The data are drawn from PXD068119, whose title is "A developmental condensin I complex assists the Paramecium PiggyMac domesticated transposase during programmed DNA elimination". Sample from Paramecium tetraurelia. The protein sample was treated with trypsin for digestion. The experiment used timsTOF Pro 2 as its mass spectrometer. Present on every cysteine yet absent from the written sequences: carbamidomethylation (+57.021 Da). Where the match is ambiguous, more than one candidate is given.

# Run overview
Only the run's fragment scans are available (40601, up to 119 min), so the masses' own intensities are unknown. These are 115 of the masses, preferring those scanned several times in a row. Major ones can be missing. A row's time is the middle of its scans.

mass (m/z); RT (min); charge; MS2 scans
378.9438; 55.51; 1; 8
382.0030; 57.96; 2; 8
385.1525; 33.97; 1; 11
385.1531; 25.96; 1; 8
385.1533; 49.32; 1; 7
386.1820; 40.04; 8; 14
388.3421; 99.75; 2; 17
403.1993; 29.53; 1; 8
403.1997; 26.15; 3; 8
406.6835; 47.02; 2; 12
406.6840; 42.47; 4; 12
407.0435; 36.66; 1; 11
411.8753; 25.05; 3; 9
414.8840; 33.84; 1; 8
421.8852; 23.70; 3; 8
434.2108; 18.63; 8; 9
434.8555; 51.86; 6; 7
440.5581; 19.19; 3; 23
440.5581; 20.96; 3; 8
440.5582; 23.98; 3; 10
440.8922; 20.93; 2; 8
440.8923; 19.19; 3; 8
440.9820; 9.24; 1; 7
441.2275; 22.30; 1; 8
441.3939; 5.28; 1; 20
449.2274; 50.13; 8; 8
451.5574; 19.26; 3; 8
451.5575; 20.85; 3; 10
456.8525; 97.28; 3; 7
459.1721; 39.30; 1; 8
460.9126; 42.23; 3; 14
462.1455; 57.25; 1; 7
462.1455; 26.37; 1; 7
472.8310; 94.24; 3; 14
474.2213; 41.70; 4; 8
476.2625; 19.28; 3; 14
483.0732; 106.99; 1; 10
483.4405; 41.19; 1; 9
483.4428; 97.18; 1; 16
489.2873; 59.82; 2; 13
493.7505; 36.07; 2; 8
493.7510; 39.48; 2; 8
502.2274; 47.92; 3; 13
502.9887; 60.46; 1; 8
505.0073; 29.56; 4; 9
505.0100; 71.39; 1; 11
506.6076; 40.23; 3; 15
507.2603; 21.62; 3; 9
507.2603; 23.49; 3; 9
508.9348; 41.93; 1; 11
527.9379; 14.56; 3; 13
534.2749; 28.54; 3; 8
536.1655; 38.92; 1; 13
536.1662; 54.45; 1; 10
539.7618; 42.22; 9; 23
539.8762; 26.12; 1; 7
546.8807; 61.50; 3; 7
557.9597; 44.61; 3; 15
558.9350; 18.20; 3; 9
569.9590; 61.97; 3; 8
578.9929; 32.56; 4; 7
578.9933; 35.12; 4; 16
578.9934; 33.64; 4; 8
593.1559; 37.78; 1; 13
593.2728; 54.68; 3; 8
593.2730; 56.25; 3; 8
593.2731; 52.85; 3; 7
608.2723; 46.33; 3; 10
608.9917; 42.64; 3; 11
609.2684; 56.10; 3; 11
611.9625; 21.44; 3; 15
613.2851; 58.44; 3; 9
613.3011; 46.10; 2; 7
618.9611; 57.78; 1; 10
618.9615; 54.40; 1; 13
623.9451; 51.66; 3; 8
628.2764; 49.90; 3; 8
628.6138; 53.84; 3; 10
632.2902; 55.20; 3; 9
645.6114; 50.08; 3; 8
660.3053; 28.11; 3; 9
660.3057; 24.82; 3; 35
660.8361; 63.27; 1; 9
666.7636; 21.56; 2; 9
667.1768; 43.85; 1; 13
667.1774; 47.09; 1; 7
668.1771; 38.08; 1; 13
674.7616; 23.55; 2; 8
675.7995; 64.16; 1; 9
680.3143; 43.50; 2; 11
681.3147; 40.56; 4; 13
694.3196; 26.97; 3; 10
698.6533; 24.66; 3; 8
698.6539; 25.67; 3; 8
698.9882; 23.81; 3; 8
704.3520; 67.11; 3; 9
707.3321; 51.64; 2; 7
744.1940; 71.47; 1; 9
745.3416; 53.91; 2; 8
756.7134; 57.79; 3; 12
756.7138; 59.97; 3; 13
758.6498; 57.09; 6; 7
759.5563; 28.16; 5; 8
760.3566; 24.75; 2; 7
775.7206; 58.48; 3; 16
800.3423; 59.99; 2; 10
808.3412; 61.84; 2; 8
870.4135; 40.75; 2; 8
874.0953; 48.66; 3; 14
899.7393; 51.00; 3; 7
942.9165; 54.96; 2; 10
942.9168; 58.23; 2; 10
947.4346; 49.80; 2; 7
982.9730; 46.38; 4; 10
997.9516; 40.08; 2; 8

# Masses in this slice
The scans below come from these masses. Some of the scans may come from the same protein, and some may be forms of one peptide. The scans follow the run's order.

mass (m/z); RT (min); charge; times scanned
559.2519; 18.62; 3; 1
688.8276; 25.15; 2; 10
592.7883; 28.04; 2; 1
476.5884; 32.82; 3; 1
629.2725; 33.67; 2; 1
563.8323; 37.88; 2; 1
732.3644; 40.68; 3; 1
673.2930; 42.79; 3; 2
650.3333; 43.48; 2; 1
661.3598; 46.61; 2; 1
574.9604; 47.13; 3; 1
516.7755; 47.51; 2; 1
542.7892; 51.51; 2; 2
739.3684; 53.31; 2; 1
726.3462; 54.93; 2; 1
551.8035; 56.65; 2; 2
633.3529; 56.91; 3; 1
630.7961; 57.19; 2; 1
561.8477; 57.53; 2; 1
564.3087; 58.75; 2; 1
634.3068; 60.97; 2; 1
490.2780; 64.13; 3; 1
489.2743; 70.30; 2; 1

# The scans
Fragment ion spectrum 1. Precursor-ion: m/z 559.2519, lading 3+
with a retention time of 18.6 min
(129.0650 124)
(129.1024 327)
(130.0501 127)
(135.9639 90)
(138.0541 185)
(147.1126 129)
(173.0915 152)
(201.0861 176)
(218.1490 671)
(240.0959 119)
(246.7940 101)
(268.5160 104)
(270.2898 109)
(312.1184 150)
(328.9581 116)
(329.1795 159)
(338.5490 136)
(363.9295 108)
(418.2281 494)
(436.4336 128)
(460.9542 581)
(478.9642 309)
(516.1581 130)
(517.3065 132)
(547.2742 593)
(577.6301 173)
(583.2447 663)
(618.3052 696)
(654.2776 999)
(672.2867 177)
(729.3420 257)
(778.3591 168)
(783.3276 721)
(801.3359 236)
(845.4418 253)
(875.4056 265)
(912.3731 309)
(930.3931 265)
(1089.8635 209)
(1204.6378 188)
Plausible peptides:
1. EADREAEEQAEAEAK, almost certain
From: Uncharacterized protein (GSPATT00033880001, A0C0T7)
Interpreted peaks:
(129.0650 124) (none)
(129.1024 327) (y1-18)
(130.0501 127) (none)
(135.9639 90) (none)
(138.0541 185) (none)
(147.1126 129) (y1)
(173.0915 152) (a2)
(201.0861 176) (b2)
(218.1490 671) (y2)
(240.0959 119) (none)
(246.7940 101) (none)
(268.5160 104) (none)
(270.2898 109) (none)
(312.1184 150) (none)
(328.9581 116) (none)
(329.1795 159) (y3-18)
(338.5490 136) (none)
(363.9295 108) (none)
(418.2281 494) (y4)
(436.4336 128) (none)
(460.9542 581) (none)
(478.9642 309) (none)
(516.1581 130) (none)
(517.3065 132) (none)
(547.2742 593) (y5)
(577.6301 173) (none)
(583.2447 663) (b5-18)
(618.3052 696) (y6)
(654.2776 999) (b6-18)
(672.2867 177) (b6)
(729.3420 257) (y7-17)
(778.3591 168) (none)
(783.3276 721) (b7-18)
(801.3359 236) (b7)
(845.4418 253) (none)
(875.4056 265) (y8)
(912.3731 309) (b8-18)
(930.3931 265) (none)
(1089.8635 209) (none)
(1204.6378 188) (none)

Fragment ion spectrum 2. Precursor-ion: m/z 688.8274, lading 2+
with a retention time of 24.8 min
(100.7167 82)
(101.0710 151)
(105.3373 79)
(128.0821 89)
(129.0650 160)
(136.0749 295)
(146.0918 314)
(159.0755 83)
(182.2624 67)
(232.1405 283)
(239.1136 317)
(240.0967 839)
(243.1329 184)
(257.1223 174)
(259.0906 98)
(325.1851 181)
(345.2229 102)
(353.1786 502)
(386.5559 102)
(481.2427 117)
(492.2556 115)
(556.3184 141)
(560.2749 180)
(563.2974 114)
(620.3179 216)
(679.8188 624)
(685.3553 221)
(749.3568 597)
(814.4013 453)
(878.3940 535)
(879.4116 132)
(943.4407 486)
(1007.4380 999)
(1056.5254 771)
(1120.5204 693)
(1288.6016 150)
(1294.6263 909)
Plausible peptides:
1. QQIEVSQ[Deamidated]CDIR, highly likely
From: Replication factor C subunit 1 (GSPATT00005233001, A0BPL7)
Interpreted peaks:
(100.7167 82) (none)
(101.0710 151) (a1)
(105.3373 79) (none)
(128.0821 89) (none)
(129.0650 160) (none)
(136.0749 295) (none)
(146.0918 314) (none)
(159.0755 83) (none)
(182.2624 67) (none)
(232.1405 283) (none)
(239.1136 317) (b2-18)
(240.0967 839) (b2-17)
(243.1329 184) (internal IE)
(257.1223 174) (b2)
(259.0906 98) (none)
(325.1851 181) (none)
(345.2229 102) (none)
(353.1786 502) (b3-17)
(386.5559 102) (none)
(481.2427 117) (b4-18)
(492.2556 115) (none)
(556.3184 141) (none)
(560.2749 180) (none)
(563.2974 114) (none)
(620.3179 216) (none)
(679.8188 624) (p-18^2)
(685.3553 221) (none)
(749.3568 597) (none)
(814.4013 453) (none)
(878.3940 535) (y7)
(879.4116 132) (none)
(943.4407 486) (none)
(1007.4380 999) (y8)
(1056.5254 771) (none)
(1120.5204 693) (y9)
(1288.6016 150) (none)
(1294.6263 909) (none)

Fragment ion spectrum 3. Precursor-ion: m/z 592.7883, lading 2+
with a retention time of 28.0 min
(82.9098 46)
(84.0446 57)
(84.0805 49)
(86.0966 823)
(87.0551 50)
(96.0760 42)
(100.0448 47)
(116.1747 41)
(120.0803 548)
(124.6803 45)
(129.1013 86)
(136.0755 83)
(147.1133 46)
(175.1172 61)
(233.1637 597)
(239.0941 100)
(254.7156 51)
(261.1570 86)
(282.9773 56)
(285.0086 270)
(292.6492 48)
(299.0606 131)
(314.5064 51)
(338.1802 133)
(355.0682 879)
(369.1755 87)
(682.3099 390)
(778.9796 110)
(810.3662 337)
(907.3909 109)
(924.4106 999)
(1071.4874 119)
Plausible peptides:
1. LFNQSQEYR, almost certain
From: Uncharacterized protein (GSPATT00033880001, A0C0T7)
Interpreted peaks:
(82.9098 46) (none)
(84.0446 57) (imm E-18)
(84.0805 49) (none)
(86.0966 823) (imm L/I)
(87.0551 50) (imm N)
(96.0760 42) (none)
(100.0448 47) (none)
(116.1747 41) (none)
(120.0803 548) (imm F)
(124.6803 45) (none)
(129.1013 86) (none)
(136.0755 83) (imm Y)
(147.1133 46) (none)
(175.1172 61) (y1)
(233.1637 597) (a2)
(239.0941 100) (none)
(254.7156 51) (none)
(261.1570 86) (b2)
(282.9773 56) (none)
(285.0086 270) (none)
(292.6492 48) (none)
(299.0606 131) (none)
(314.5064 51) (none)
(338.1802 133) (y2)
(355.0682 879) (none)
(369.1755 87) (none)
(682.3099 390) (y5)
(778.9796 110) (none)
(810.3662 337) (y6)
(907.3909 109) (y7-17)
(924.4106 999) (y7)
(1071.4874 119) (y8)

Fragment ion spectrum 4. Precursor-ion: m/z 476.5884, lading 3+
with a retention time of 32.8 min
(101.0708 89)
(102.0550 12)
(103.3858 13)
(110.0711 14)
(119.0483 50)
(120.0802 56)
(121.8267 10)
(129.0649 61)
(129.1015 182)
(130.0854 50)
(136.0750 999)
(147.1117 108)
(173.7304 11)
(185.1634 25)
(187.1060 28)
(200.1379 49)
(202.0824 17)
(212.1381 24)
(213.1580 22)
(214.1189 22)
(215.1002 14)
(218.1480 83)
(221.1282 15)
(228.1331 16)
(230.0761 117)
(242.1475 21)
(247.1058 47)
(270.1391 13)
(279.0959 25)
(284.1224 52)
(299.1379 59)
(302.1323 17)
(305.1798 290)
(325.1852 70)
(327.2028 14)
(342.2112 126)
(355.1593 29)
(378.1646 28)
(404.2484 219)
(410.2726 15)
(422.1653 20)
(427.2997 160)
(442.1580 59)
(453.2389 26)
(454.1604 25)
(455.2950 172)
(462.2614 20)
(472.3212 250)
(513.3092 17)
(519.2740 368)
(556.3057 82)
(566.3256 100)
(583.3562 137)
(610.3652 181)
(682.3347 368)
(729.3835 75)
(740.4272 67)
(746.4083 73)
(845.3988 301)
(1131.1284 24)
Plausible peptides:
1. KVNIQYYDVSAK, almost certain
From: GTP-binding nuclear protein (ran_A14, Q3SDI8)
Interpreted peaks:
(101.0708 89) (imm Q)
(102.0550 12) (none)
(103.3858 13) (none)
(110.0711 14) (none)
(119.0483 50) (none)
(120.0802 56) (none)
(121.8267 10) (none)
(129.0649 61) (none)
(129.1015 182) (y1-18)
(130.0854 50) (y1-17)
(136.0750 999) (imm Y)
(147.1117 108) (y1)
(173.7304 11) (none)
(185.1634 25) (none)
(187.1060 28) (internal VS)
(200.1379 49) (y2-18)
(202.0824 17) (none)
(212.1381 24) (none)
(213.1580 22) (none)
(214.1189 22) (internal VN)
(215.1002 14) (internal DV)
(218.1480 83) (y2)
(221.1282 15) (none)
(228.1331 16) (internal NI)
(230.0761 117) (none)
(242.1475 21) (internal IQ)
(247.1058 47) (none)
(270.1391 13) (none)
(279.0959 25) (internal YD)
(284.1224 52) (internal DVS-18)
(299.1379 59) (none)
(302.1323 17) (internal DVS)
(305.1798 290) (y3)
(325.1852 70) (b3-17)
(327.2028 14) (internal VNI)
(342.2112 126) (b3)
(355.1593 29) (none)
(378.1646 28) (internal YDV)
(404.2484 219) (y4)
(410.2726 15) (none)
(422.1653 20) (none)
(427.2997 160) (a4)
(442.1580 59) (internal YYD)
(453.2389 26) (none)
(454.1604 25) (none)
(455.2950 172) (b4)
(462.2614 20) (none)
(472.3212 250) (none)
(513.3092 17) (none)
(519.2740 368) (y5)
(556.3057 82) (none)
(566.3256 100) (b5-17)
(583.3562 137) (b5)
(610.3652 181) (none)
(682.3347 368) (y6)
(729.3835 75) (b6-17)
(740.4272 67) (none)
(746.4083 73) (b6)
(845.3988 301) (y7)
(1131.1284 24) (none)

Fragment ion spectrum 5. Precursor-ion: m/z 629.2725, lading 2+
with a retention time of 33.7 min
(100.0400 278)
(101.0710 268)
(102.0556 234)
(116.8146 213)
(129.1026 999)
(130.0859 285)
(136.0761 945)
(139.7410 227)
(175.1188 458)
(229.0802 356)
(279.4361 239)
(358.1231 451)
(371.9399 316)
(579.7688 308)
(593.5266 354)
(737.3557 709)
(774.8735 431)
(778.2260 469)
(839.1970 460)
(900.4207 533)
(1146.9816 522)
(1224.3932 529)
Plausible peptides:
1. [Acetyl]-GEEYGFDKDR, almost certain
From: B30.2/SPRY domain-containing protein (GSPATT00028011001, A0BEL1)
Interpreted peaks:
(100.0400 278) (b1)
(101.0710 268) (none)
(102.0556 234) (imm E)
(116.8146 213) (none)
(129.1026 999) (none)
(130.0859 285) (none)
(136.0761 945) (imm Y)
(139.7410 227) (none)
(175.1188 458) (y1)
(229.0802 356) (b2)
(279.4361 239) (none)
(358.1231 451) (b3)
(371.9399 316) (none)
(579.7688 308) (none)
(593.5266 354) (none)
(737.3557 709) (y6)
(774.8735 431) (none)
(778.2260 469) (none)
(839.1970 460) (none)
(900.4207 533) (y7)
(1146.9816 522) (none)
(1224.3932 529) (none)

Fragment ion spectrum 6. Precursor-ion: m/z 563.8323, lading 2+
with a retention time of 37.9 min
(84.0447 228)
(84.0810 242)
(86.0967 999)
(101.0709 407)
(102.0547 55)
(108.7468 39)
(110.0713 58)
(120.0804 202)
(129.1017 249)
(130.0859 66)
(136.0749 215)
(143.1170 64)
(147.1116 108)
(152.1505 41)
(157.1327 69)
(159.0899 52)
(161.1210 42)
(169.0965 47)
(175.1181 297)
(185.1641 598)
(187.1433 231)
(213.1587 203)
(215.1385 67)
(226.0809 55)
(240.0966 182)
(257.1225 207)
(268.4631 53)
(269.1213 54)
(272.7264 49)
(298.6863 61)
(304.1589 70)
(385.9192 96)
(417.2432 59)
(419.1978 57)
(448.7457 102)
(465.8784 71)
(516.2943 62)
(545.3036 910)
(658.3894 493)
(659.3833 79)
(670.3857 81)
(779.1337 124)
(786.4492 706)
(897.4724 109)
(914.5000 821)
Plausible peptides:
1. IVQQIGALER, almost certain
From: Uncharacterized protein (GSPATT00033880001, A0C0T7)
Interpreted peaks:
(84.0447 228) (imm E-18)
(84.0810 242) (none)
(86.0967 999) (imm L/I)
(101.0709 407) (imm Q)
(102.0547 55) (imm E)
(108.7468 39) (none)
(110.0713 58) (none)
(120.0804 202) (none)
(129.1017 249) (none)
(130.0859 66) (none)
(136.0749 215) (none)
(143.1170 64) (none)
(147.1116 108) (none)
(152.1505 41) (none)
(157.1327 69) (none)
(159.0899 52) (none)
(161.1210 42) (none)
(169.0965 47) (none)
(175.1181 297) (y1)
(185.1641 598) (a2)
(187.1433 231) (none)
(213.1587 203) (b2)
(215.1385 67) (none)
(226.0809 55) (none)
(240.0966 182) (none)
(257.1225 207) (internal QQ)
(268.4631 53) (none)
(269.1213 54) (none)
(272.7264 49) (none)
(298.6863 61) (none)
(304.1589 70) (y2)
(385.9192 96) (none)
(417.2432 59) (y3)
(419.1978 57) (none)
(448.7457 102) (y8-18^2)
(465.8784 71) (none)
(516.2943 62) (none)
(545.3036 910) (y5)
(658.3894 493) (y6)
(659.3833 79) (none)
(670.3857 81) (none)
(779.1337 124) (none)
(786.4492 706) (y7)
(897.4724 109) (y8-17)
(914.5000 821) (y8)

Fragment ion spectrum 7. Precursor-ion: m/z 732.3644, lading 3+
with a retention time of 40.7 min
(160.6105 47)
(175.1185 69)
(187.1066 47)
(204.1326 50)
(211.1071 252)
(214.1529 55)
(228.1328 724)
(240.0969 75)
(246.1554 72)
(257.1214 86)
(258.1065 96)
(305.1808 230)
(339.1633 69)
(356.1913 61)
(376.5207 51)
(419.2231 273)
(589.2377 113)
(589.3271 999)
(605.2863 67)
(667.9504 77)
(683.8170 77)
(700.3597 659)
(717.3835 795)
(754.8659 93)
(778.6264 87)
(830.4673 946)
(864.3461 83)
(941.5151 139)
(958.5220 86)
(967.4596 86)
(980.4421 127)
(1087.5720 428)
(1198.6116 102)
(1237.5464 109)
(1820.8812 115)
Plausible peptides:
1. VQQSM[Oxidation]KDFQEQLQGLNTGK, almost certain
From: Nucleoporin Nup54 alpha-helical domain-containing protein (GSPATT00035515001, A0C6G9)
Interpreted peaks:
(160.6105 47) (none)
(175.1185 69) (none)
(187.1066 47) (y2-17)
(204.1326 50) (y2)
(211.1071 252) (b2-17)
(214.1529 55) (none)
(228.1328 724) (b2)
(240.0969 75) (internal QE-18)
(246.1554 72) (none)
(257.1214 86) (internal QQ)
(258.1065 96) (internal QE)
(305.1808 230) (y3)
(339.1633 69) (b3-17)
(356.1913 61) (b3)
(376.5207 51) (none)
(419.2231 273) (y4)
(589.2377 113) (none)
(589.3271 999) (y6)
(605.2863 67) (none)
(667.9504 77) (none)
(683.8170 77) (none)
(700.3597 659) (y7-17)
(717.3835 795) (y7)
(754.8659 93) (none)
(778.6264 87) (none)
(830.4673 946) (y8)
(864.3461 83) (none)
(941.5151 139) (none)
(958.5220 86) (y9)
(967.4596 86) (none)
(980.4421 127) (b8)
(1087.5720 428) (y10)
(1198.6116 102) (y11-17)
(1237.5464 109) (b10)
(1820.8812 115) (none)

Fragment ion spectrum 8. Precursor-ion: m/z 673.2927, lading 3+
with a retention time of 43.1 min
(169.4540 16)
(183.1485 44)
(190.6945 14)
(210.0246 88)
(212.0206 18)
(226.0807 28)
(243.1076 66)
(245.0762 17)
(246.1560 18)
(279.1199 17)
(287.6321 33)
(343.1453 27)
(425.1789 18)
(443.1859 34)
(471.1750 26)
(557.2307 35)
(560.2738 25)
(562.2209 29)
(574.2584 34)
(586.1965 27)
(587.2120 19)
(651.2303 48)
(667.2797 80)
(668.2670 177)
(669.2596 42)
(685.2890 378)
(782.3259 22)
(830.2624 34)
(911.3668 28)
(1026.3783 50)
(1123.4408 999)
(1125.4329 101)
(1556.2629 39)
Plausible peptides:
1. QNAENQPLPDEEDDEFK, almost certain
From: GTP-binding nuclear protein (ran_A14, Q3SDI8)
Interpreted peaks:
(169.4540 16) (none)
(183.1485 44) (none)
(190.6945 14) (none)
(210.0246 88) (none)
(212.0206 18) (none)
(226.0807 28) (b2-17)
(243.1076 66) (b2)
(245.0762 17) (internal DE)
(246.1560 18) (none)
(279.1199 17) (none)
(287.6321 33) (none)
(343.1453 27) (none)
(425.1789 18) (b4-18)
(443.1859 34) (b4)
(471.1750 26) (internal PDEE)
(557.2307 35) (b5)
(560.2738 25) (none)
(562.2209 29) (y9^2)
(574.2584 34) (none)
(586.1965 27) (internal PDEED)
(587.2120 19) (none)
(651.2303 48) (none)
(667.2797 80) (p-18^3)
(668.2670 177) (b6-17)
(669.2596 42) (none)
(685.2890 378) (b6)
(782.3259 22) (y6)
(830.2624 34) (none)
(911.3668 28) (y7)
(1026.3783 50) (y8)
(1123.4408 999) (y9)
(1125.4329 101) (none)
(1556.2629 39) (none)

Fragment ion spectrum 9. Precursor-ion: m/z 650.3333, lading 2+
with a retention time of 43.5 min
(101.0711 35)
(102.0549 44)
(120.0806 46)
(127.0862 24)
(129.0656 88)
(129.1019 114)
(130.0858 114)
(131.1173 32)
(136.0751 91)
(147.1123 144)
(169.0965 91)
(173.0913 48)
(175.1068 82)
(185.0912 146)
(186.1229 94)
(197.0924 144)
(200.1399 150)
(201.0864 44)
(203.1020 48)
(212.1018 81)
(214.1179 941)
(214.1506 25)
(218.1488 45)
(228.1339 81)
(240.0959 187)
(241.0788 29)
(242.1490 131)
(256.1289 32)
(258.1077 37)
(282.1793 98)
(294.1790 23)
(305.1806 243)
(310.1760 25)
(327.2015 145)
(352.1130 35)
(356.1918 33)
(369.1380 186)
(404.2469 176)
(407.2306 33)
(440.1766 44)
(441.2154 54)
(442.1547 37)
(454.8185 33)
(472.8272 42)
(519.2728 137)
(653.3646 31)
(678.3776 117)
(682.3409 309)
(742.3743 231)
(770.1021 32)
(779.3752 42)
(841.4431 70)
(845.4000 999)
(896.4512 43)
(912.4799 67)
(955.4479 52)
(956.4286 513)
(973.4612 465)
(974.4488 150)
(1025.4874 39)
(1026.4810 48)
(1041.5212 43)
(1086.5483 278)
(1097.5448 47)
Compared with scan 4, this peptide measures about 128.09 Da lighter. Shared peaks include scan 4's y1, y2, y3, y4, y5, y6 and y7. Moved by the same mass: that scan's b3 to 214.1179 (b2 here), b4 to 327.2015 (b3 here).
Plausible peptides:
1. VNIQYYDVSAK, almost certain
From: GTP-binding nuclear protein (ran_A14, Q3SDI8)
Interpreted peaks:
(101.0711 35) (imm Q)
(102.0549 44) (none)
(120.0806 46) (none)
(127.0862 24) (none)
(129.0656 88) (none)
(129.1019 114) (y1-18)
(130.0858 114) (y1-17)
(131.1173 32) (none)
(136.0751 91) (imm Y)
(147.1123 144) (y1)
(169.0965 91) (none)
(173.0913 48) (none)
(175.1068 82) (none)
(185.0912 146) (none)
(186.1229 94) (a2)
(197.0924 144) (b2-17)
(200.1399 150) (y2-18)
(201.0864 44) (none)
(203.1020 48) (none)
(212.1018 81) (none)
(214.1179 941) (b2)
(214.1506 25) (none)
(218.1488 45) (y2)
(228.1339 81) (internal NI)
(240.0959 187) (none)
(241.0788 29) (none)
(242.1490 131) (internal IQ)
(256.1289 32) (none)
(258.1077 37) (none)
(282.1793 98) (none)
(294.1790 23) (none)
(305.1806 243) (y3)
(310.1760 25) (b3-17)
(327.2015 145) (b3)
(352.1130 35) (none)
(356.1918 33) (internal NIQ)
(369.1380 186) (none)
(404.2469 176) (y4)
(407.2306 33) (none)
(440.1766 44) (none)
(441.2154 54) (none)
(442.1547 37) (none)
(454.8185 33) (none)
(472.8272 42) (none)
(519.2728 137) (y5)
(653.3646 31) (none)
(678.3776 117) (none)
(682.3409 309) (y6)
(742.3743 231) (none)
(770.1021 32) (none)
(779.3752 42) (none)
(841.4431 70) (none)
(845.4000 999) (y7)
(896.4512 43) (none)
(912.4799 67) (none)
(955.4479 52) (y8-18)
(956.4286 513) (y8-17)
(973.4612 465) (y8)
(974.4488 150) (none)
(1025.4874 39) (none)
(1026.4810 48) (none)
(1041.5212 43) (none)
(1086.5483 278) (y9)
(1097.5448 47) (none)
Apparently also in the isolation window: TTAENEFVM[Oxidation]LK [z=2] - b2 203.1020, y3 407.2306, y5 653.3646, y7 896.4512, y8 1025.4874

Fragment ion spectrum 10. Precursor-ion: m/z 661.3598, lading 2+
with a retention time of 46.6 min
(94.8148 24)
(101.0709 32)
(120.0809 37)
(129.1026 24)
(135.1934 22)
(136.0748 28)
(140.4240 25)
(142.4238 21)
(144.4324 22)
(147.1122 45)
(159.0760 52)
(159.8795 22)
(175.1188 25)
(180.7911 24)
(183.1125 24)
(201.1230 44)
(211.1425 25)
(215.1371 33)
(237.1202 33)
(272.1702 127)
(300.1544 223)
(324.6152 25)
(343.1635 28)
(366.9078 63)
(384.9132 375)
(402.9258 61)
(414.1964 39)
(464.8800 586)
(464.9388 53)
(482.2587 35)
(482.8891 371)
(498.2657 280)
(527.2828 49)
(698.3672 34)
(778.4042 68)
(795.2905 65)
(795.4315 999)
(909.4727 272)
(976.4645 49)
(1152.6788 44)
Plausible peptides:
1. LADLNPTVPEPR, almost certain
From: Uncharacterized protein (GSPATT00011228001, A0CXS9)
Interpreted peaks:
(94.8148 24) (none)
(101.0709 32) (none)
(120.0809 37) (none)
(129.1026 24) (none)
(135.1934 22) (none)
(136.0748 28) (none)
(140.4240 25) (none)
(142.4238 21) (none)
(144.4324 22) (none)
(147.1122 45) (none)
(159.0760 52) (none)
(159.8795 22) (none)
(175.1188 25) (y1)
(180.7911 24) (none)
(183.1125 24) (internal TV-18)
(201.1230 44) (internal TV)
(211.1425 25) (none)
(215.1371 33) (none)
(237.1202 33) (none)
(272.1702 127) (y2)
(300.1544 223) (b3)
(324.6152 25) (none)
(343.1635 28) (none)
(366.9078 63) (none)
(384.9132 375) (none)
(402.9258 61) (none)
(414.1964 39) (internal ADLN)
(464.8800 586) (none)
(464.9388 53) (none)
(482.2587 35) (none)
(482.8891 371) (none)
(498.2657 280) (y4)
(527.2828 49) (b5)
(698.3672 34) (none)
(778.4042 68) (y7-17)
(795.2905 65) (none)
(795.4315 999) (y7)
(909.4727 272) (y8)
(976.4645 49) (none)
(1152.6788 44) (none)

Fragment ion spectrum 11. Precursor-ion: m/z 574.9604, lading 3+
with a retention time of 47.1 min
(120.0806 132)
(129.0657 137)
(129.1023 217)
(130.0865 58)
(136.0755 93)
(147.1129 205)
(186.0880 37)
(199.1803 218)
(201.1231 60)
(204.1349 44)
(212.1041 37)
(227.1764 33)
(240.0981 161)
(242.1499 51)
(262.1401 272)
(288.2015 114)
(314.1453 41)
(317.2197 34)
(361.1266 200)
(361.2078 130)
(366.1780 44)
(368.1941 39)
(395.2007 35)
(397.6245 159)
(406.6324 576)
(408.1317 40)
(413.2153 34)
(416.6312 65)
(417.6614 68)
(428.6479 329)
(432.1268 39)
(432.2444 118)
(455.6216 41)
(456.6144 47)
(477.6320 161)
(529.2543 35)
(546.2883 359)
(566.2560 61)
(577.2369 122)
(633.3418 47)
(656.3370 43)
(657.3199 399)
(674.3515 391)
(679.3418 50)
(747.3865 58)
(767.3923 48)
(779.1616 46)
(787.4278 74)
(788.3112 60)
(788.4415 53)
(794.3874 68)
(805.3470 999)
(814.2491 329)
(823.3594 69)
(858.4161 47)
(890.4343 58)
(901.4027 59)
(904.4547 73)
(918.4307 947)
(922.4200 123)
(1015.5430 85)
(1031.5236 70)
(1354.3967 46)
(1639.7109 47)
Plausible peptides:
1. EQAEHLDLLQNAVDK, almost certain
From: Nucleoporin Nup54 alpha-helical domain-containing protein (GSPATT00035515001, A0C6G9)
Interpreted peaks:
(120.0806 132) (none)
(129.0657 137) (none)
(129.1023 217) (y1-18)
(130.0865 58) (y1-17)
(136.0755 93) (none)
(147.1129 205) (y1)
(186.0880 37) (internal NA)
(199.1803 218) (internal LL-28)
(201.1231 60) (none)
(204.1349 44) (none)
(212.1041 37) (none)
(227.1764 33) (internal LL)
(240.0981 161) (b2-18)
(242.1499 51) (internal LQ)
(262.1401 272) (y2)
(288.2015 114) (none)
(314.1453 41) (internal QNA)
(317.2197 34) (none)
(361.1266 200) (none)
(361.2078 130) (y3)
(366.1780 44) (internal HLD)
(368.1941 39) (none)
(395.2007 35) (none)
(397.6245 159) (none)
(406.6324 576) (none)
(408.1317 40) (none)
(413.2153 34) (internal QNAV)
(416.6312 65) (none)
(417.6614 68) (none)
(428.6479 329) (none)
(432.1268 39) (none)
(432.2444 118) (y4)
(455.6216 41) (none)
(456.6144 47) (none)
(477.6320 161) (none)
(529.2543 35) (none)
(546.2883 359) (y5)
(566.2560 61) (none)
(577.2369 122) (b5-18)
(633.3418 47) (y11^2)
(656.3370 43) (y6-18)
(657.3199 399) (y6-17)
(674.3515 391) (y6)
(679.3418 50) (none)
(747.3865 58) (none)
(767.3923 48) (none)
(779.1616 46) (none)
(787.4278 74) (y7)
(788.3112 60) (none)
(788.4415 53) (none)
(794.3874 68) (none)
(805.3470 999) (b7-18)
(814.2491 329) (none)
(823.3594 69) (b7)
(858.4161 47) (none)
(890.4343 58) (none)
(901.4027 59) (none)
(904.4547 73) (none)
(918.4307 947) (b8-18)
(922.4200 123) (none)
(1015.5430 85) (y9)
(1031.5236 70) (b9-18)
(1354.3967 46) (none)
(1639.7109 47) (none)

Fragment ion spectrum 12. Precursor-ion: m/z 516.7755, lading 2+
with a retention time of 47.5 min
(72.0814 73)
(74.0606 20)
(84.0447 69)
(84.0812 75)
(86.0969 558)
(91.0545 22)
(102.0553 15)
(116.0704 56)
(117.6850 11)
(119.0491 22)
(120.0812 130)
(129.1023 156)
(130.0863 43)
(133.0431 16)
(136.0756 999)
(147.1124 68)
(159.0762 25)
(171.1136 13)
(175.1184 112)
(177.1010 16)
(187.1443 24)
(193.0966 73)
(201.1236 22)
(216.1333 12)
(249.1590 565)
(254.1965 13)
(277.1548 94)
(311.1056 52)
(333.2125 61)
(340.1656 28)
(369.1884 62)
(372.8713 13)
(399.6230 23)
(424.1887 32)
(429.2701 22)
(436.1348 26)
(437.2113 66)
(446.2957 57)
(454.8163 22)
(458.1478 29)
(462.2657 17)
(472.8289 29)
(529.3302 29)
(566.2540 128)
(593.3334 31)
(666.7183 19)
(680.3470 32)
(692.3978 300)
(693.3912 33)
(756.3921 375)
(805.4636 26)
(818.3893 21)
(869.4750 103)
Plausible peptides:
1. YLYM[Oxidation]LSVK, almost certain
From: Nucleoporin Nup54 alpha-helical domain-containing protein (GSPATT00035515001, A0C6G9)
Interpreted peaks:
(72.0814 73) (imm V)
(74.0606 20) (none)
(84.0447 69) (none)
(84.0812 75) (imm K-17)
(86.0969 558) (imm L/I)
(91.0545 22) (none)
(102.0553 15) (none)
(116.0704 56) (none)
(117.6850 11) (none)
(119.0491 22) (none)
(120.0812 130) (none)
(129.1023 156) (y1-18)
(130.0863 43) (y1-17)
(133.0431 16) (none)
(136.0756 999) (imm Y)
(147.1124 68) (y1)
(159.0762 25) (none)
(171.1136 13) (none)
(175.1184 112) (none)
(177.1010 16) (none)
(187.1443 24) (none)
(193.0966 73) (none)
(201.1236 22) (internal LS)
(216.1333 12) (none)
(249.1590 565) (a2)
(254.1965 13) (none)
(277.1548 94) (b2)
(311.1056 52) (internal YM[Oxidation])
(333.2125 61) (y3)
(340.1656 28) (none)
(369.1884 62) (none)
(372.8713 13) (none)
(399.6230 23) (none)
(424.1887 32) (internal LYM[Oxidation])
(429.2701 22) (y4-17)
(436.1348 26) (none)
(437.2113 66) (none)
(446.2957 57) (y4)
(454.8163 22) (none)
(458.1478 29) (none)
(462.2657 17) (none)
(472.8289 29) (none)
(529.3302 29) (y5-64)
(566.2540 128) (none)
(593.3334 31) (y5)
(666.7183 19) (none)
(680.3470 32) (none)
(692.3978 300) (y6-64)
(693.3912 33) (none)
(756.3921 375) (y6)
(805.4636 26) (none)
(818.3893 21) (none)
(869.4750 103) (y7)

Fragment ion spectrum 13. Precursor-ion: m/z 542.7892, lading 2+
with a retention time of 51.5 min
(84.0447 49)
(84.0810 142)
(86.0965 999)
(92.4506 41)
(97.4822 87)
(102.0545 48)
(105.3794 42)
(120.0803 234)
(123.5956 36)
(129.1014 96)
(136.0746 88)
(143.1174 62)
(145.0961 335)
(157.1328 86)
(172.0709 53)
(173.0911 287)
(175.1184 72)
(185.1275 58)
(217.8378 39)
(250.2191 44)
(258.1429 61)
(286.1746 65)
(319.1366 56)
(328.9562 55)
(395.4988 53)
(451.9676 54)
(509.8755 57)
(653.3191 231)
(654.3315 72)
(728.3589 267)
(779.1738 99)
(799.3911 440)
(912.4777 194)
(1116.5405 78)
Plausible peptides:
1. TAIATFGFEK, about even
From: B30.2/SPRY domain-containing protein (GSPATT00028011001, A0BEL1), if the peptide is right
Interpreted peaks:
(84.0447 49) (imm E-18)
(84.0810 142) (imm K-17)
(86.0965 999) (imm L/I)
(92.4506 41) (none)
(97.4822 87) (none)
(102.0545 48) (imm E)
(105.3794 42) (none)
(120.0803 234) (imm F)
(123.5956 36) (none)
(129.1014 96) (y1-18)
(136.0746 88) (none)
(143.1174 62) (none)
(145.0961 335) (a2)
(157.1328 86) (internal AI-28)
(172.0709 53) (none)
(173.0911 287) (b2)
(175.1184 72) (none)
(185.1275 58) (internal AI)
(217.8378 39) (none)
(250.2191 44) (none)
(258.1429 61) (y2-18)
(286.1746 65) (b3)
(319.1366 56) (none)
(328.9562 55) (none)
(395.4988 53) (none)
(451.9676 54) (none)
(509.8755 57) (none)
(653.3191 231) (none)
(654.3315 72) (none)
(728.3589 267) (y6)
(779.1738 99) (none)
(799.3911 440) (y7)
(912.4777 194) (y8)
(1116.5405 78) (none)

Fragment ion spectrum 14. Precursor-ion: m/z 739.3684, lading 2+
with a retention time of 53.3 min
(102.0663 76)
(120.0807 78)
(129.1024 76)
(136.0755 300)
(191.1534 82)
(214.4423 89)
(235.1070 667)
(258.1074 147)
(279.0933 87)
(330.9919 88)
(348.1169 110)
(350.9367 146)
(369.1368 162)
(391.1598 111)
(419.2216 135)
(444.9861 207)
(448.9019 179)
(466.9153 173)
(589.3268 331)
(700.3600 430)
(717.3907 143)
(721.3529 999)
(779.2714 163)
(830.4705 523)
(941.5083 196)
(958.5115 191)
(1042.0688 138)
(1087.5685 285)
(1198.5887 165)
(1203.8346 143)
Relative to scan 7, this peptide measures about 717.35 Da lighter. Shared peaks include that scan's y4, y6, y7, y8 and y10.
Plausible peptides:
1. DFQEQLQGLNTGK, highly likely
From: Nucleoporin Nup54 alpha-helical domain-containing protein (GSPATT00035515001, A0C6G9)
Interpreted peaks:
(102.0663 76) (none)
(120.0807 78) (imm F)
(129.1024 76) (y1-18)
(136.0755 300) (none)
(191.1534 82) (none)
(214.4423 89) (none)
(235.1070 667) (a2)
(258.1074 147) (internal QE)
(279.0933 87) (none)
(330.9919 88) (none)
(348.1169 110) (none)
(350.9367 146) (none)
(369.1368 162) (none)
(391.1598 111) (b3)
(419.2216 135) (y4)
(444.9861 207) (none)
(448.9019 179) (none)
(466.9153 173) (none)
(589.3268 331) (y6)
(700.3600 430) (y7-17)
(717.3907 143) (y7)
(721.3529 999) (none)
(779.2714 163) (none)
(830.4705 523) (y8)
(941.5083 196) (y9-17)
(958.5115 191) (none)
(1042.0688 138) (none)
(1087.5685 285) (y10)
(1198.5887 165) (none)
(1203.8346 143) (none)

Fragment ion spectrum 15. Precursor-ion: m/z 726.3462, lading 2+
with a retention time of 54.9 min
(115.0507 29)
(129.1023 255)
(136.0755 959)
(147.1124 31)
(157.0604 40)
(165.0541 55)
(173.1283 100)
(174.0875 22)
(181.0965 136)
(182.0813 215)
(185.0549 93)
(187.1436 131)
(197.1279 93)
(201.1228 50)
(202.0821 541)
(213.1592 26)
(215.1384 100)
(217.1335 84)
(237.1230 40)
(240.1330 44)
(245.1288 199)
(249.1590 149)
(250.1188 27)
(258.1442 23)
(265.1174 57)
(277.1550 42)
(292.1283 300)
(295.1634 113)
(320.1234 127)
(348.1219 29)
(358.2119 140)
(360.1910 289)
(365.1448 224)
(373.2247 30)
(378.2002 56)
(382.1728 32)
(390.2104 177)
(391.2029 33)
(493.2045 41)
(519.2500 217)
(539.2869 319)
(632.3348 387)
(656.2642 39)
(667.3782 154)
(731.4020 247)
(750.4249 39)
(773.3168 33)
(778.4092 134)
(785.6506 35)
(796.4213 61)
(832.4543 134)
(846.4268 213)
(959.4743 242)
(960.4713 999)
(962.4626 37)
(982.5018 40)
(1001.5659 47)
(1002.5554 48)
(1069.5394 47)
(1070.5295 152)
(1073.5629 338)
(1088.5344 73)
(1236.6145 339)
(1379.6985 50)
Plausible peptides:
1. SNYQYEKPFLY, almost certain
From: GTP-binding nuclear protein (ran_A14, Q3SDI8)
Interpreted peaks:
(115.0507 29) (none)
(129.1023 255) (none)
(136.0755 959) (imm Y)
(147.1124 31) (none)
(157.0604 40) (none)
(165.0541 55) (none)
(173.1283 100) (none)
(174.0875 22) (a2)
(181.0965 136) (none)
(182.0813 215) (y1)
(185.0549 93) (b2-17)
(187.1436 131) (none)
(197.1279 93) (none)
(201.1228 50) (none)
(202.0821 541) (b2)
(213.1592 26) (none)
(215.1384 100) (none)
(217.1335 84) (none)
(237.1230 40) (none)
(240.1330 44) (none)
(245.1288 199) (none)
(249.1590 149) (none)
(250.1188 27) (none)
(258.1442 23) (none)
(265.1174 57) (none)
(277.1550 42) (y2-18)
(292.1283 300) (none)
(295.1634 113) (y2)
(320.1234 127) (none)
(348.1219 29) (b3-17)
(358.2119 140) (internal PFL)
(360.1910 289) (none)
(365.1448 224) (b3)
(373.2247 30) (internal KPF)
(378.2002 56) (none)
(382.1728 32) (none)
(390.2104 177) (none)
(391.2029 33) (none)
(493.2045 41) (b4)
(519.2500 217) (none)
(539.2869 319) (y4)
(632.3348 387) (none)
(656.2642 39) (b5)
(667.3782 154) (y5)
(731.4020 247) (none)
(750.4249 39) (none)
(773.3168 33) (none)
(778.4092 134) (y6-18)
(785.6506 35) (none)
(796.4213 61) (y6)
(832.4543 134) (none)
(846.4268 213) (none)
(959.4743 242) (y7)
(960.4713 999) (none)
(962.4626 37) (none)
(982.5018 40) (none)
(1001.5659 47) (none)
(1002.5554 48) (none)
(1069.5394 47) (y8-18)
(1070.5295 152) (y8-17)
(1073.5629 338) (none)
(1088.5344 73) (none)
(1236.6145 339) (none)
(1379.6985 50) (none)

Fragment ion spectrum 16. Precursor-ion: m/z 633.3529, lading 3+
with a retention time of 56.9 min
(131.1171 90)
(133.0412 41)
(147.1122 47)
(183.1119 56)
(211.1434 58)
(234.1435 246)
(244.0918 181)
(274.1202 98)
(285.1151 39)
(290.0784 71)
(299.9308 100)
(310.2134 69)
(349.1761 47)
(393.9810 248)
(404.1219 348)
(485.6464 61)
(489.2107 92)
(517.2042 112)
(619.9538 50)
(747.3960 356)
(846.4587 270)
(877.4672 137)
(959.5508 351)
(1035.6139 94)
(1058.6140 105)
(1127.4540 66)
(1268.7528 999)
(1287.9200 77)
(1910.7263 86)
Plausible peptides:
1. ICENIPIVLVGNKVDSK, almost certain
From: GTP-binding nuclear protein (ran_A14, Q3SDI8)
Interpreted peaks:
(131.1171 90) (none)
(133.0412 41) (imm C(cam))
(147.1122 47) (y1)
(183.1119 56) (none)
(211.1434 58) (internal IP)
(234.1435 246) (y2)
(244.0918 181) (internal EN)
(274.1202 98) (b2)
(285.1151 39) (none)
(290.0784 71) (internal CE)
(299.9308 100) (none)
(310.2134 69) (internal PIV)
(349.1761 47) (none)
(393.9810 248) (none)
(404.1219 348) (internal CEN)
(485.6464 61) (none)
(489.2107 92) (a4)
(517.2042 112) (b4)
(619.9538 50) (none)
(747.3960 356) (y7)
(846.4587 270) (y8)
(877.4672 137) (none)
(959.5508 351) (y9)
(1035.6139 94) (none)
(1058.6140 105) (y10)
(1127.4540 66) (none)
(1268.7528 999) (y12)
(1287.9200 77) (none)
(1910.7263 86) (none)

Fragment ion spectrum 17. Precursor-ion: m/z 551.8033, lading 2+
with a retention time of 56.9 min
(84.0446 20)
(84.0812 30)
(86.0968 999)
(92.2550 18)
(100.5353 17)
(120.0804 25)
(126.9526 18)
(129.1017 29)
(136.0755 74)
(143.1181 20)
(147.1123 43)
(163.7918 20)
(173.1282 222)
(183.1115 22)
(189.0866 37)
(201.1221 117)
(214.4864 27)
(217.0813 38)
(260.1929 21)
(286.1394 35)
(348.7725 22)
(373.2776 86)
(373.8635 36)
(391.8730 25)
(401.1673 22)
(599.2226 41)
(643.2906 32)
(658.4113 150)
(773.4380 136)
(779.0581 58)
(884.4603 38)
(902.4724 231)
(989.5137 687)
Plausible peptides:
1. ISEDGLDILK, almost certain
From: Nucleoporin Nup54 alpha-helical domain-containing protein (GSPATT00035515001, A0C6G9)
Interpreted peaks:
(84.0446 20) (imm E-18)
(84.0812 30) (imm K-17)
(86.0968 999) (imm L/I)
(92.2550 18) (none)
(100.5353 17) (none)
(120.0804 25) (none)
(126.9526 18) (none)
(129.1017 29) (y1-18)
(136.0755 74) (none)
(143.1181 20) (none)
(147.1123 43) (y1)
(163.7918 20) (none)
(173.1282 222) (a2)
(183.1115 22) (b2-18)
(189.0866 37) (internal SE-28)
(201.1221 117) (b2)
(214.4864 27) (none)
(217.0813 38) (internal SE)
(260.1929 21) (y2)
(286.1394 35) (internal DGL)
(348.7725 22) (none)
(373.2776 86) (y3)
(373.8635 36) (none)
(391.8730 25) (none)
(401.1673 22) (internal DGLD)
(599.2226 41) (none)
(643.2906 32) (none)
(658.4113 150) (y6)
(773.4380 136) (y7)
(779.0581 58) (none)
(884.4603 38) (y8-18)
(902.4724 231) (y8)
(989.5137 687) (y9)

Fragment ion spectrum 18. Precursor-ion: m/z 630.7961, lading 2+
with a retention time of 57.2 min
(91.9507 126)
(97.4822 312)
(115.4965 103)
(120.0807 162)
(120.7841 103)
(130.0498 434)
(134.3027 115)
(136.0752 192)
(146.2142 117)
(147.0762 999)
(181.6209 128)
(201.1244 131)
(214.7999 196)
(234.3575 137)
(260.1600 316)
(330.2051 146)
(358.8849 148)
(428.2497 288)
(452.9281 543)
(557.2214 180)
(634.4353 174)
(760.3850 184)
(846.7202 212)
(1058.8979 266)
Plausible peptides:
1. AQNQDEFPALQ, highly likely
From: Uncharacterized protein (GSPATT00033880001, A0C0T7)
Interpreted peaks:
(91.9507 126) (none)
(97.4822 312) (none)
(115.4965 103) (none)
(120.0807 162) (imm F)
(120.7841 103) (none)
(130.0498 434) (y1-17)
(134.3027 115) (none)
(136.0752 192) (none)
(146.2142 117) (none)
(147.0762 999) (y1)
(181.6209 128) (none)
(201.1244 131) (none)
(214.7999 196) (none)
(234.3575 137) (none)
(260.1600 316) (y2)
(330.2051 146) (none)
(358.8849 148) (none)
(428.2497 288) (y4)
(452.9281 543) (none)
(557.2214 180) (b5)
(634.4353 174) (none)
(760.3850 184) (none)
(846.7202 212) (none)
(1058.8979 266) (none)

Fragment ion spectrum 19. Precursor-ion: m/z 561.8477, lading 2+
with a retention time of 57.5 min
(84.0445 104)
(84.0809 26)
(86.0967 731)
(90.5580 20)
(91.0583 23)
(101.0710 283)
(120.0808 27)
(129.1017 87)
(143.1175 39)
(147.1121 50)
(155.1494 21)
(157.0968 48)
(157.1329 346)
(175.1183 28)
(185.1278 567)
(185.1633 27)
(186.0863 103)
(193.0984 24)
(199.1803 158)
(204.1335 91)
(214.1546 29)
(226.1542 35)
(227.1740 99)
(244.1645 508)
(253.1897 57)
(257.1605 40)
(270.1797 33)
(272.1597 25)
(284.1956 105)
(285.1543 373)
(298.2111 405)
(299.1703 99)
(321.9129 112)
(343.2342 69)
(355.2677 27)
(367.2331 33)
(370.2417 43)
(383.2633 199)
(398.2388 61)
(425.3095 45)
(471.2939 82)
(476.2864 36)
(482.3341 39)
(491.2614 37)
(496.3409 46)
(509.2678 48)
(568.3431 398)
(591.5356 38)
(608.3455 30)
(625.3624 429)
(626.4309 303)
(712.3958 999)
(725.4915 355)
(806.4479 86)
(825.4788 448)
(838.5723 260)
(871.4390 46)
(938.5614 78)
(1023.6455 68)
Plausible peptides:
1. ALLLSGPPGIGK, almost certain
From: Replication factor C subunit 1 (GSPATT00005233001, A0BPL7)
Interpreted peaks:
(84.0445 104) (none)
(84.0809 26) (imm K-17)
(86.0967 731) (imm L/I)
(90.5580 20) (none)
(91.0583 23) (none)
(101.0710 283) (none)
(120.0808 27) (none)
(129.1017 87) (y1-18)
(143.1175 39) (none)
(147.1121 50) (y1)
(155.1494 21) (none)
(157.0968 48) (none)
(157.1329 346) (a2)
(175.1183 28) (none)
(185.1278 567) (b2)
(185.1633 27) (none)
(186.0863 103) (none)
(193.0984 24) (none)
(199.1803 158) (internal LL-28)
(204.1335 91) (y2)
(214.1546 29) (none)
(226.1542 35) (none)
(227.1740 99) (internal LL)
(244.1645 508) (none)
(253.1897 57) (none)
(257.1605 40) (none)
(270.1797 33) (none)
(272.1597 25) (none)
(284.1956 105) (none)
(285.1543 373) (none)
(298.2111 405) (b3)
(299.1703 99) (none)
(321.9129 112) (none)
(343.2342 69) (none)
(355.2677 27) (none)
(367.2331 33) (none)
(370.2417 43) (none)
(383.2633 199) (none)
(398.2388 61) (none)
(425.3095 45) (none)
(471.2939 82) (y5)
(476.2864 36) (none)
(482.3341 39) (none)
(491.2614 37) (none)
(496.3409 46) (none)
(509.2678 48) (none)
(568.3431 398) (y6)
(591.5356 38) (none)
(608.3455 30) (none)
(625.3624 429) (y7)
(626.4309 303) (none)
(712.3958 999) (y8)
(725.4915 355) (none)
(806.4479 86) (none)
(825.4788 448) (y9)
(838.5723 260) (none)
(871.4390 46) (none)
(938.5614 78) (y10)
(1023.6455 68) (none)
Apparently also in the isolation window: VGQLVAVIVPK [z=2] - b2 157.0968, y2 244.1645, b3 285.1543, y3 343.2342, b4 398.2388, y7 725.4915, y8 838.5723, y10 1023.6455

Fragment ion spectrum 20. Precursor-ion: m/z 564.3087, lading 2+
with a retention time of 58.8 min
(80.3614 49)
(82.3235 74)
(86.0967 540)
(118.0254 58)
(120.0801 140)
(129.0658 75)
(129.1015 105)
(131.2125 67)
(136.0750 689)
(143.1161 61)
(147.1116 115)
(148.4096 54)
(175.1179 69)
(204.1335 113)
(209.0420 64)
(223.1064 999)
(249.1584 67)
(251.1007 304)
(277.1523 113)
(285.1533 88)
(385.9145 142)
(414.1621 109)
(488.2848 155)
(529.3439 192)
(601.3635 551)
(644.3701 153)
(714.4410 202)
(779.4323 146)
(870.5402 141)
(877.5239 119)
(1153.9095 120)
Plausible peptides:
1. SYYILGNLGK, almost certain
From: Replication factor C subunit 1 (GSPATT00005233001, A0BPL7)
Interpreted peaks:
(80.3614 49) (none)
(82.3235 74) (none)
(86.0967 540) (imm L/I)
(118.0254 58) (none)
(120.0801 140) (none)
(129.0658 75) (none)
(129.1015 105) (y1-18)
(131.2125 67) (none)
(136.0750 689) (imm Y)
(143.1161 61) (none)
(147.1116 115) (y1)
(148.4096 54) (none)
(175.1179 69) (none)
(204.1335 113) (y2)
(209.0420 64) (none)
(223.1064 999) (a2)
(249.1584 67) (internal YI-28)
(251.1007 304) (b2)
(277.1523 113) (internal YI)
(285.1533 88) (internal LGN)
(385.9145 142) (none)
(414.1621 109) (b3)
(488.2848 155) (y5)
(529.3439 192) (none)
(601.3635 551) (y6)
(644.3701 153) (none)
(714.4410 202) (y7)
(779.4323 146) (none)
(870.5402 141) (none)
(877.5239 119) (y8)
(1153.9095 120) (none)

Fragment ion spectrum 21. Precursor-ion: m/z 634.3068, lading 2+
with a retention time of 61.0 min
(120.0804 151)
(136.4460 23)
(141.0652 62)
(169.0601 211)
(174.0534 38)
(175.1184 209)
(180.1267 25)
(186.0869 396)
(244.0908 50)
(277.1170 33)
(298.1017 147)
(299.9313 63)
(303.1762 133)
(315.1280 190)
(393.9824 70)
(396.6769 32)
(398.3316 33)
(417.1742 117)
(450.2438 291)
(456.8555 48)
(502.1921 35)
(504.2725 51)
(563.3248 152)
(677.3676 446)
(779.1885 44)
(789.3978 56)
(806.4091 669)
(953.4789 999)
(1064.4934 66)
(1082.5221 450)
Plausible peptides:
1. ANEFENLFQR, almost certain
From: UBC core domain-containing protein (GSPATT00019212001, A0DPR3)
Interpreted peaks:
(120.0804 151) (imm F)
(136.4460 23) (none)
(141.0652 62) (none)
(169.0601 211) (b2-17)
(174.0534 38) (none)
(175.1184 209) (y1)
(180.1267 25) (none)
(186.0869 396) (b2)
(244.0908 50) (internal NE)
(277.1170 33) (internal EF)
(298.1017 147) (b3-17)
(299.9313 63) (none)
(303.1762 133) (y2)
(315.1280 190) (b3)
(393.9824 70) (none)
(396.6769 32) (none)
(398.3316 33) (none)
(417.1742 117) (none)
(450.2438 291) (y3)
(456.8555 48) (none)
(502.1921 35) (none)
(504.2725 51) (none)
(563.3248 152) (y4)
(677.3676 446) (y5)
(779.1885 44) (none)
(789.3978 56) (none)
(806.4091 669) (y6)
(953.4789 999) (y7)
(1064.4934 66) (none)
(1082.5221 450) (y8)

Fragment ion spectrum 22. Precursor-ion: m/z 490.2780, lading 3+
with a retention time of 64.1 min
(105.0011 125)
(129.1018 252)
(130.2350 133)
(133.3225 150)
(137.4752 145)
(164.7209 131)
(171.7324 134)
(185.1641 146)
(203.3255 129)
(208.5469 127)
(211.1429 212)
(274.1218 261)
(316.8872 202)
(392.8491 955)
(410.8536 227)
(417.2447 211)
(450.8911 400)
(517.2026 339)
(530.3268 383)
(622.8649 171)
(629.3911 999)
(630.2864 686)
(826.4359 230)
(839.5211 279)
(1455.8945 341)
Against scan 16, the neutral mass is about 429.22 Da lighter. Shared peaks include scan 16's b2 and b4. Moved by the same mass: scan 16's y8 to 417.2447 (y4 here), y9 to 530.3268 (y5 here), y10 to 629.3911 (y6 here), y12 to 839.5211 (y8 here).
Plausible peptides:
1. ICENIPIVLVGNK, almost certain
From: GTP-binding nuclear protein (ran_A14, Q3SDI8)
Interpreted peaks:
(105.0011 125) (none)
(129.1018 252) (y1-18)
(130.2350 133) (none)
(133.3225 150) (none)
(137.4752 145) (none)
(164.7209 131) (none)
(171.7324 134) (none)
(185.1641 146) (none)
(203.3255 129) (none)
(208.5469 127) (none)
(211.1429 212) (internal IP)
(274.1218 261) (b2)
(316.8872 202) (none)
(392.8491 955) (none)
(410.8536 227) (none)
(417.2447 211) (y4)
(450.8911 400) (none)
(517.2026 339) (b4)
(530.3268 383) (y5)
(622.8649 171) (none)
(629.3911 999) (y6)
(630.2864 686) (b5)
(826.4359 230) (none)
(839.5211 279) (y8)
(1455.8945 341) (none)

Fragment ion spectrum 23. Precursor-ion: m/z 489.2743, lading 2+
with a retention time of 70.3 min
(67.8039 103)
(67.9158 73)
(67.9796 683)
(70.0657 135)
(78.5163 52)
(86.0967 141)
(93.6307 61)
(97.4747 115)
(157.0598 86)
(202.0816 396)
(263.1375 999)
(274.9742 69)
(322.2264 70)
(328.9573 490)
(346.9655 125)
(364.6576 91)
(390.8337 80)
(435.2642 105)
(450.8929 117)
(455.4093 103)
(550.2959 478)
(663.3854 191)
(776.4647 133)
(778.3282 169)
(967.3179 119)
Plausible peptides:
1. SNLIDFLR, almost certain
From: TFIIF beta subunit HTH domain-containing protein (GSPATT00008734001, A0CNC5)
Interpreted peaks:
(67.8039 103) (none)
(67.9158 73) (none)
(67.9796 683) (none)
(70.0657 135) (none)
(78.5163 52) (none)
(86.0967 141) (imm L/I)
(93.6307 61) (none)
(97.4747 115) (none)
(157.0598 86) (none)
(202.0816 396) (b2)
(263.1375 999) (none)
(274.9742 69) (none)
(322.2264 70) (none)
(328.9573 490) (none)
(346.9655 125) (none)
(364.6576 91) (none)
(390.8337 80) (none)
(435.2642 105) (none)
(450.8929 117) (none)
(455.4093 103) (none)
(550.2959 478) (y4)
(663.3854 191) (y5)
(776.4647 133) (y6)
(778.3282 169) (none)
(967.3179 119) (none)

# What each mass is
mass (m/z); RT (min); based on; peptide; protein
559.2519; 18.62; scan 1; EADREAEEQAEAEAK; Uncharacterized protein (A0C0T7)
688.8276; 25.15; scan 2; QQIEVSQ[Deamidated]CDIR; Replication factor C subunit 1 (A0BPL7)
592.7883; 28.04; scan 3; LFNQSQEYR; Uncharacterized protein (A0C0T7)
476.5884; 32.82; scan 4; KVNIQYYDVSAK; GTP-binding nuclear protein (Q3SDI8)
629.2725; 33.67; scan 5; [Acetyl]-GEEYGFDKDR; B30.2/SPRY domain-containing protein (A0BEL1)
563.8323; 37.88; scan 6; IVQQIGALER; Uncharacterized protein (A0C0T7)
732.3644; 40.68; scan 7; VQQSM[Oxidation]KDFQEQLQGLNTGK; Nucleoporin Nup54 alpha-helical domain-containing protein (A0C6G9)
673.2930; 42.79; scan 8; QNAENQPLPDEEDDEFK; GTP-binding nuclear protein (Q3SDI8)
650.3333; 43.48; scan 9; VNIQYYDVSAK; GTP-binding nuclear protein (Q3SDI8)
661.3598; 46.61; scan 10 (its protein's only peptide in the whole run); LADLNPTVPEPR; Uncharacterized protein (A0CXS9) (rests on one peptide)
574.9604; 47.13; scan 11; EQAEHLDLLQNAVDK; Nucleoporin Nup54 alpha-helical domain-containing protein (A0C6G9)
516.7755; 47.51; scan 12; YLYM[Oxidation]LSVK; Nucleoporin Nup54 alpha-helical domain-containing protein (A0C6G9)
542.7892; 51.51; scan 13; TAIATFGFEK (uncertain); B30.2/SPRY domain-containing protein (A0BEL1), if the peptide is right
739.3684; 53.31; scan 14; DFQEQLQGLNTGK; Nucleoporin Nup54 alpha-helical domain-containing protein (A0C6G9)
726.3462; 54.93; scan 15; SNYQYEKPFLY; GTP-binding nuclear protein (Q3SDI8)
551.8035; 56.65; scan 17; ISEDGLDILK; Nucleoporin Nup54 alpha-helical domain-containing protein (A0C6G9)
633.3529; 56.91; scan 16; ICENIPIVLVGNKVDSK; GTP-binding nuclear protein (Q3SDI8)
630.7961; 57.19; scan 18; AQNQDEFPALQ; Uncharacterized protein (A0C0T7)
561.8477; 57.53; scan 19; ALLLSGPPGIGK; Replication factor C subunit 1 (A0BPL7)
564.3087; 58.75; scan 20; SYYILGNLGK; Replication factor C subunit 1 (A0BPL7)
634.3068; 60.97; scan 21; ANEFENLFQR; UBC core domain-containing protein (A0DPR3)
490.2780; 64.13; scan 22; ICENIPIVLVGNK; GTP-binding nuclear protein (Q3SDI8)
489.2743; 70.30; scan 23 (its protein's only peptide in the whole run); SNLIDFLR; TFIIF beta subunit HTH domain-containing protein (A0CNC5) (rests on one peptide)

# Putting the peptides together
- Scans 1, 3, 6 and 18: 4 peptides of Uncharacterized protein (GSPATT00033880001, A0C0T7). These scans cover residues 192-200, 236-245, 390-404 and 571-581 of its 581 residues.
- Scans 2, 19 and 20: 3 peptides of Replication factor C subunit 1 (GSPATT00005233001, A0BPL7). These scans cover residues 187-196, 433-444 and 585-595 of its 929 residues.
- Scans 4, 8, 9, 15, 16 and 22: 6 peptides of GTP-binding nuclear protein (ran_A14, Q3SDI8). These scans cover residues 113-129, 143-165 and 204-220 of its 220 residues.
- Scans 7, 11, 12, 14 and 17: 5 peptides of Nucleoporin Nup54 alpha-helical domain-containing protein (GSPATT00035515001, A0C6G9). These scans cover residues 221-230, 242-260, 276-290 and 320-327 of its 376 residues.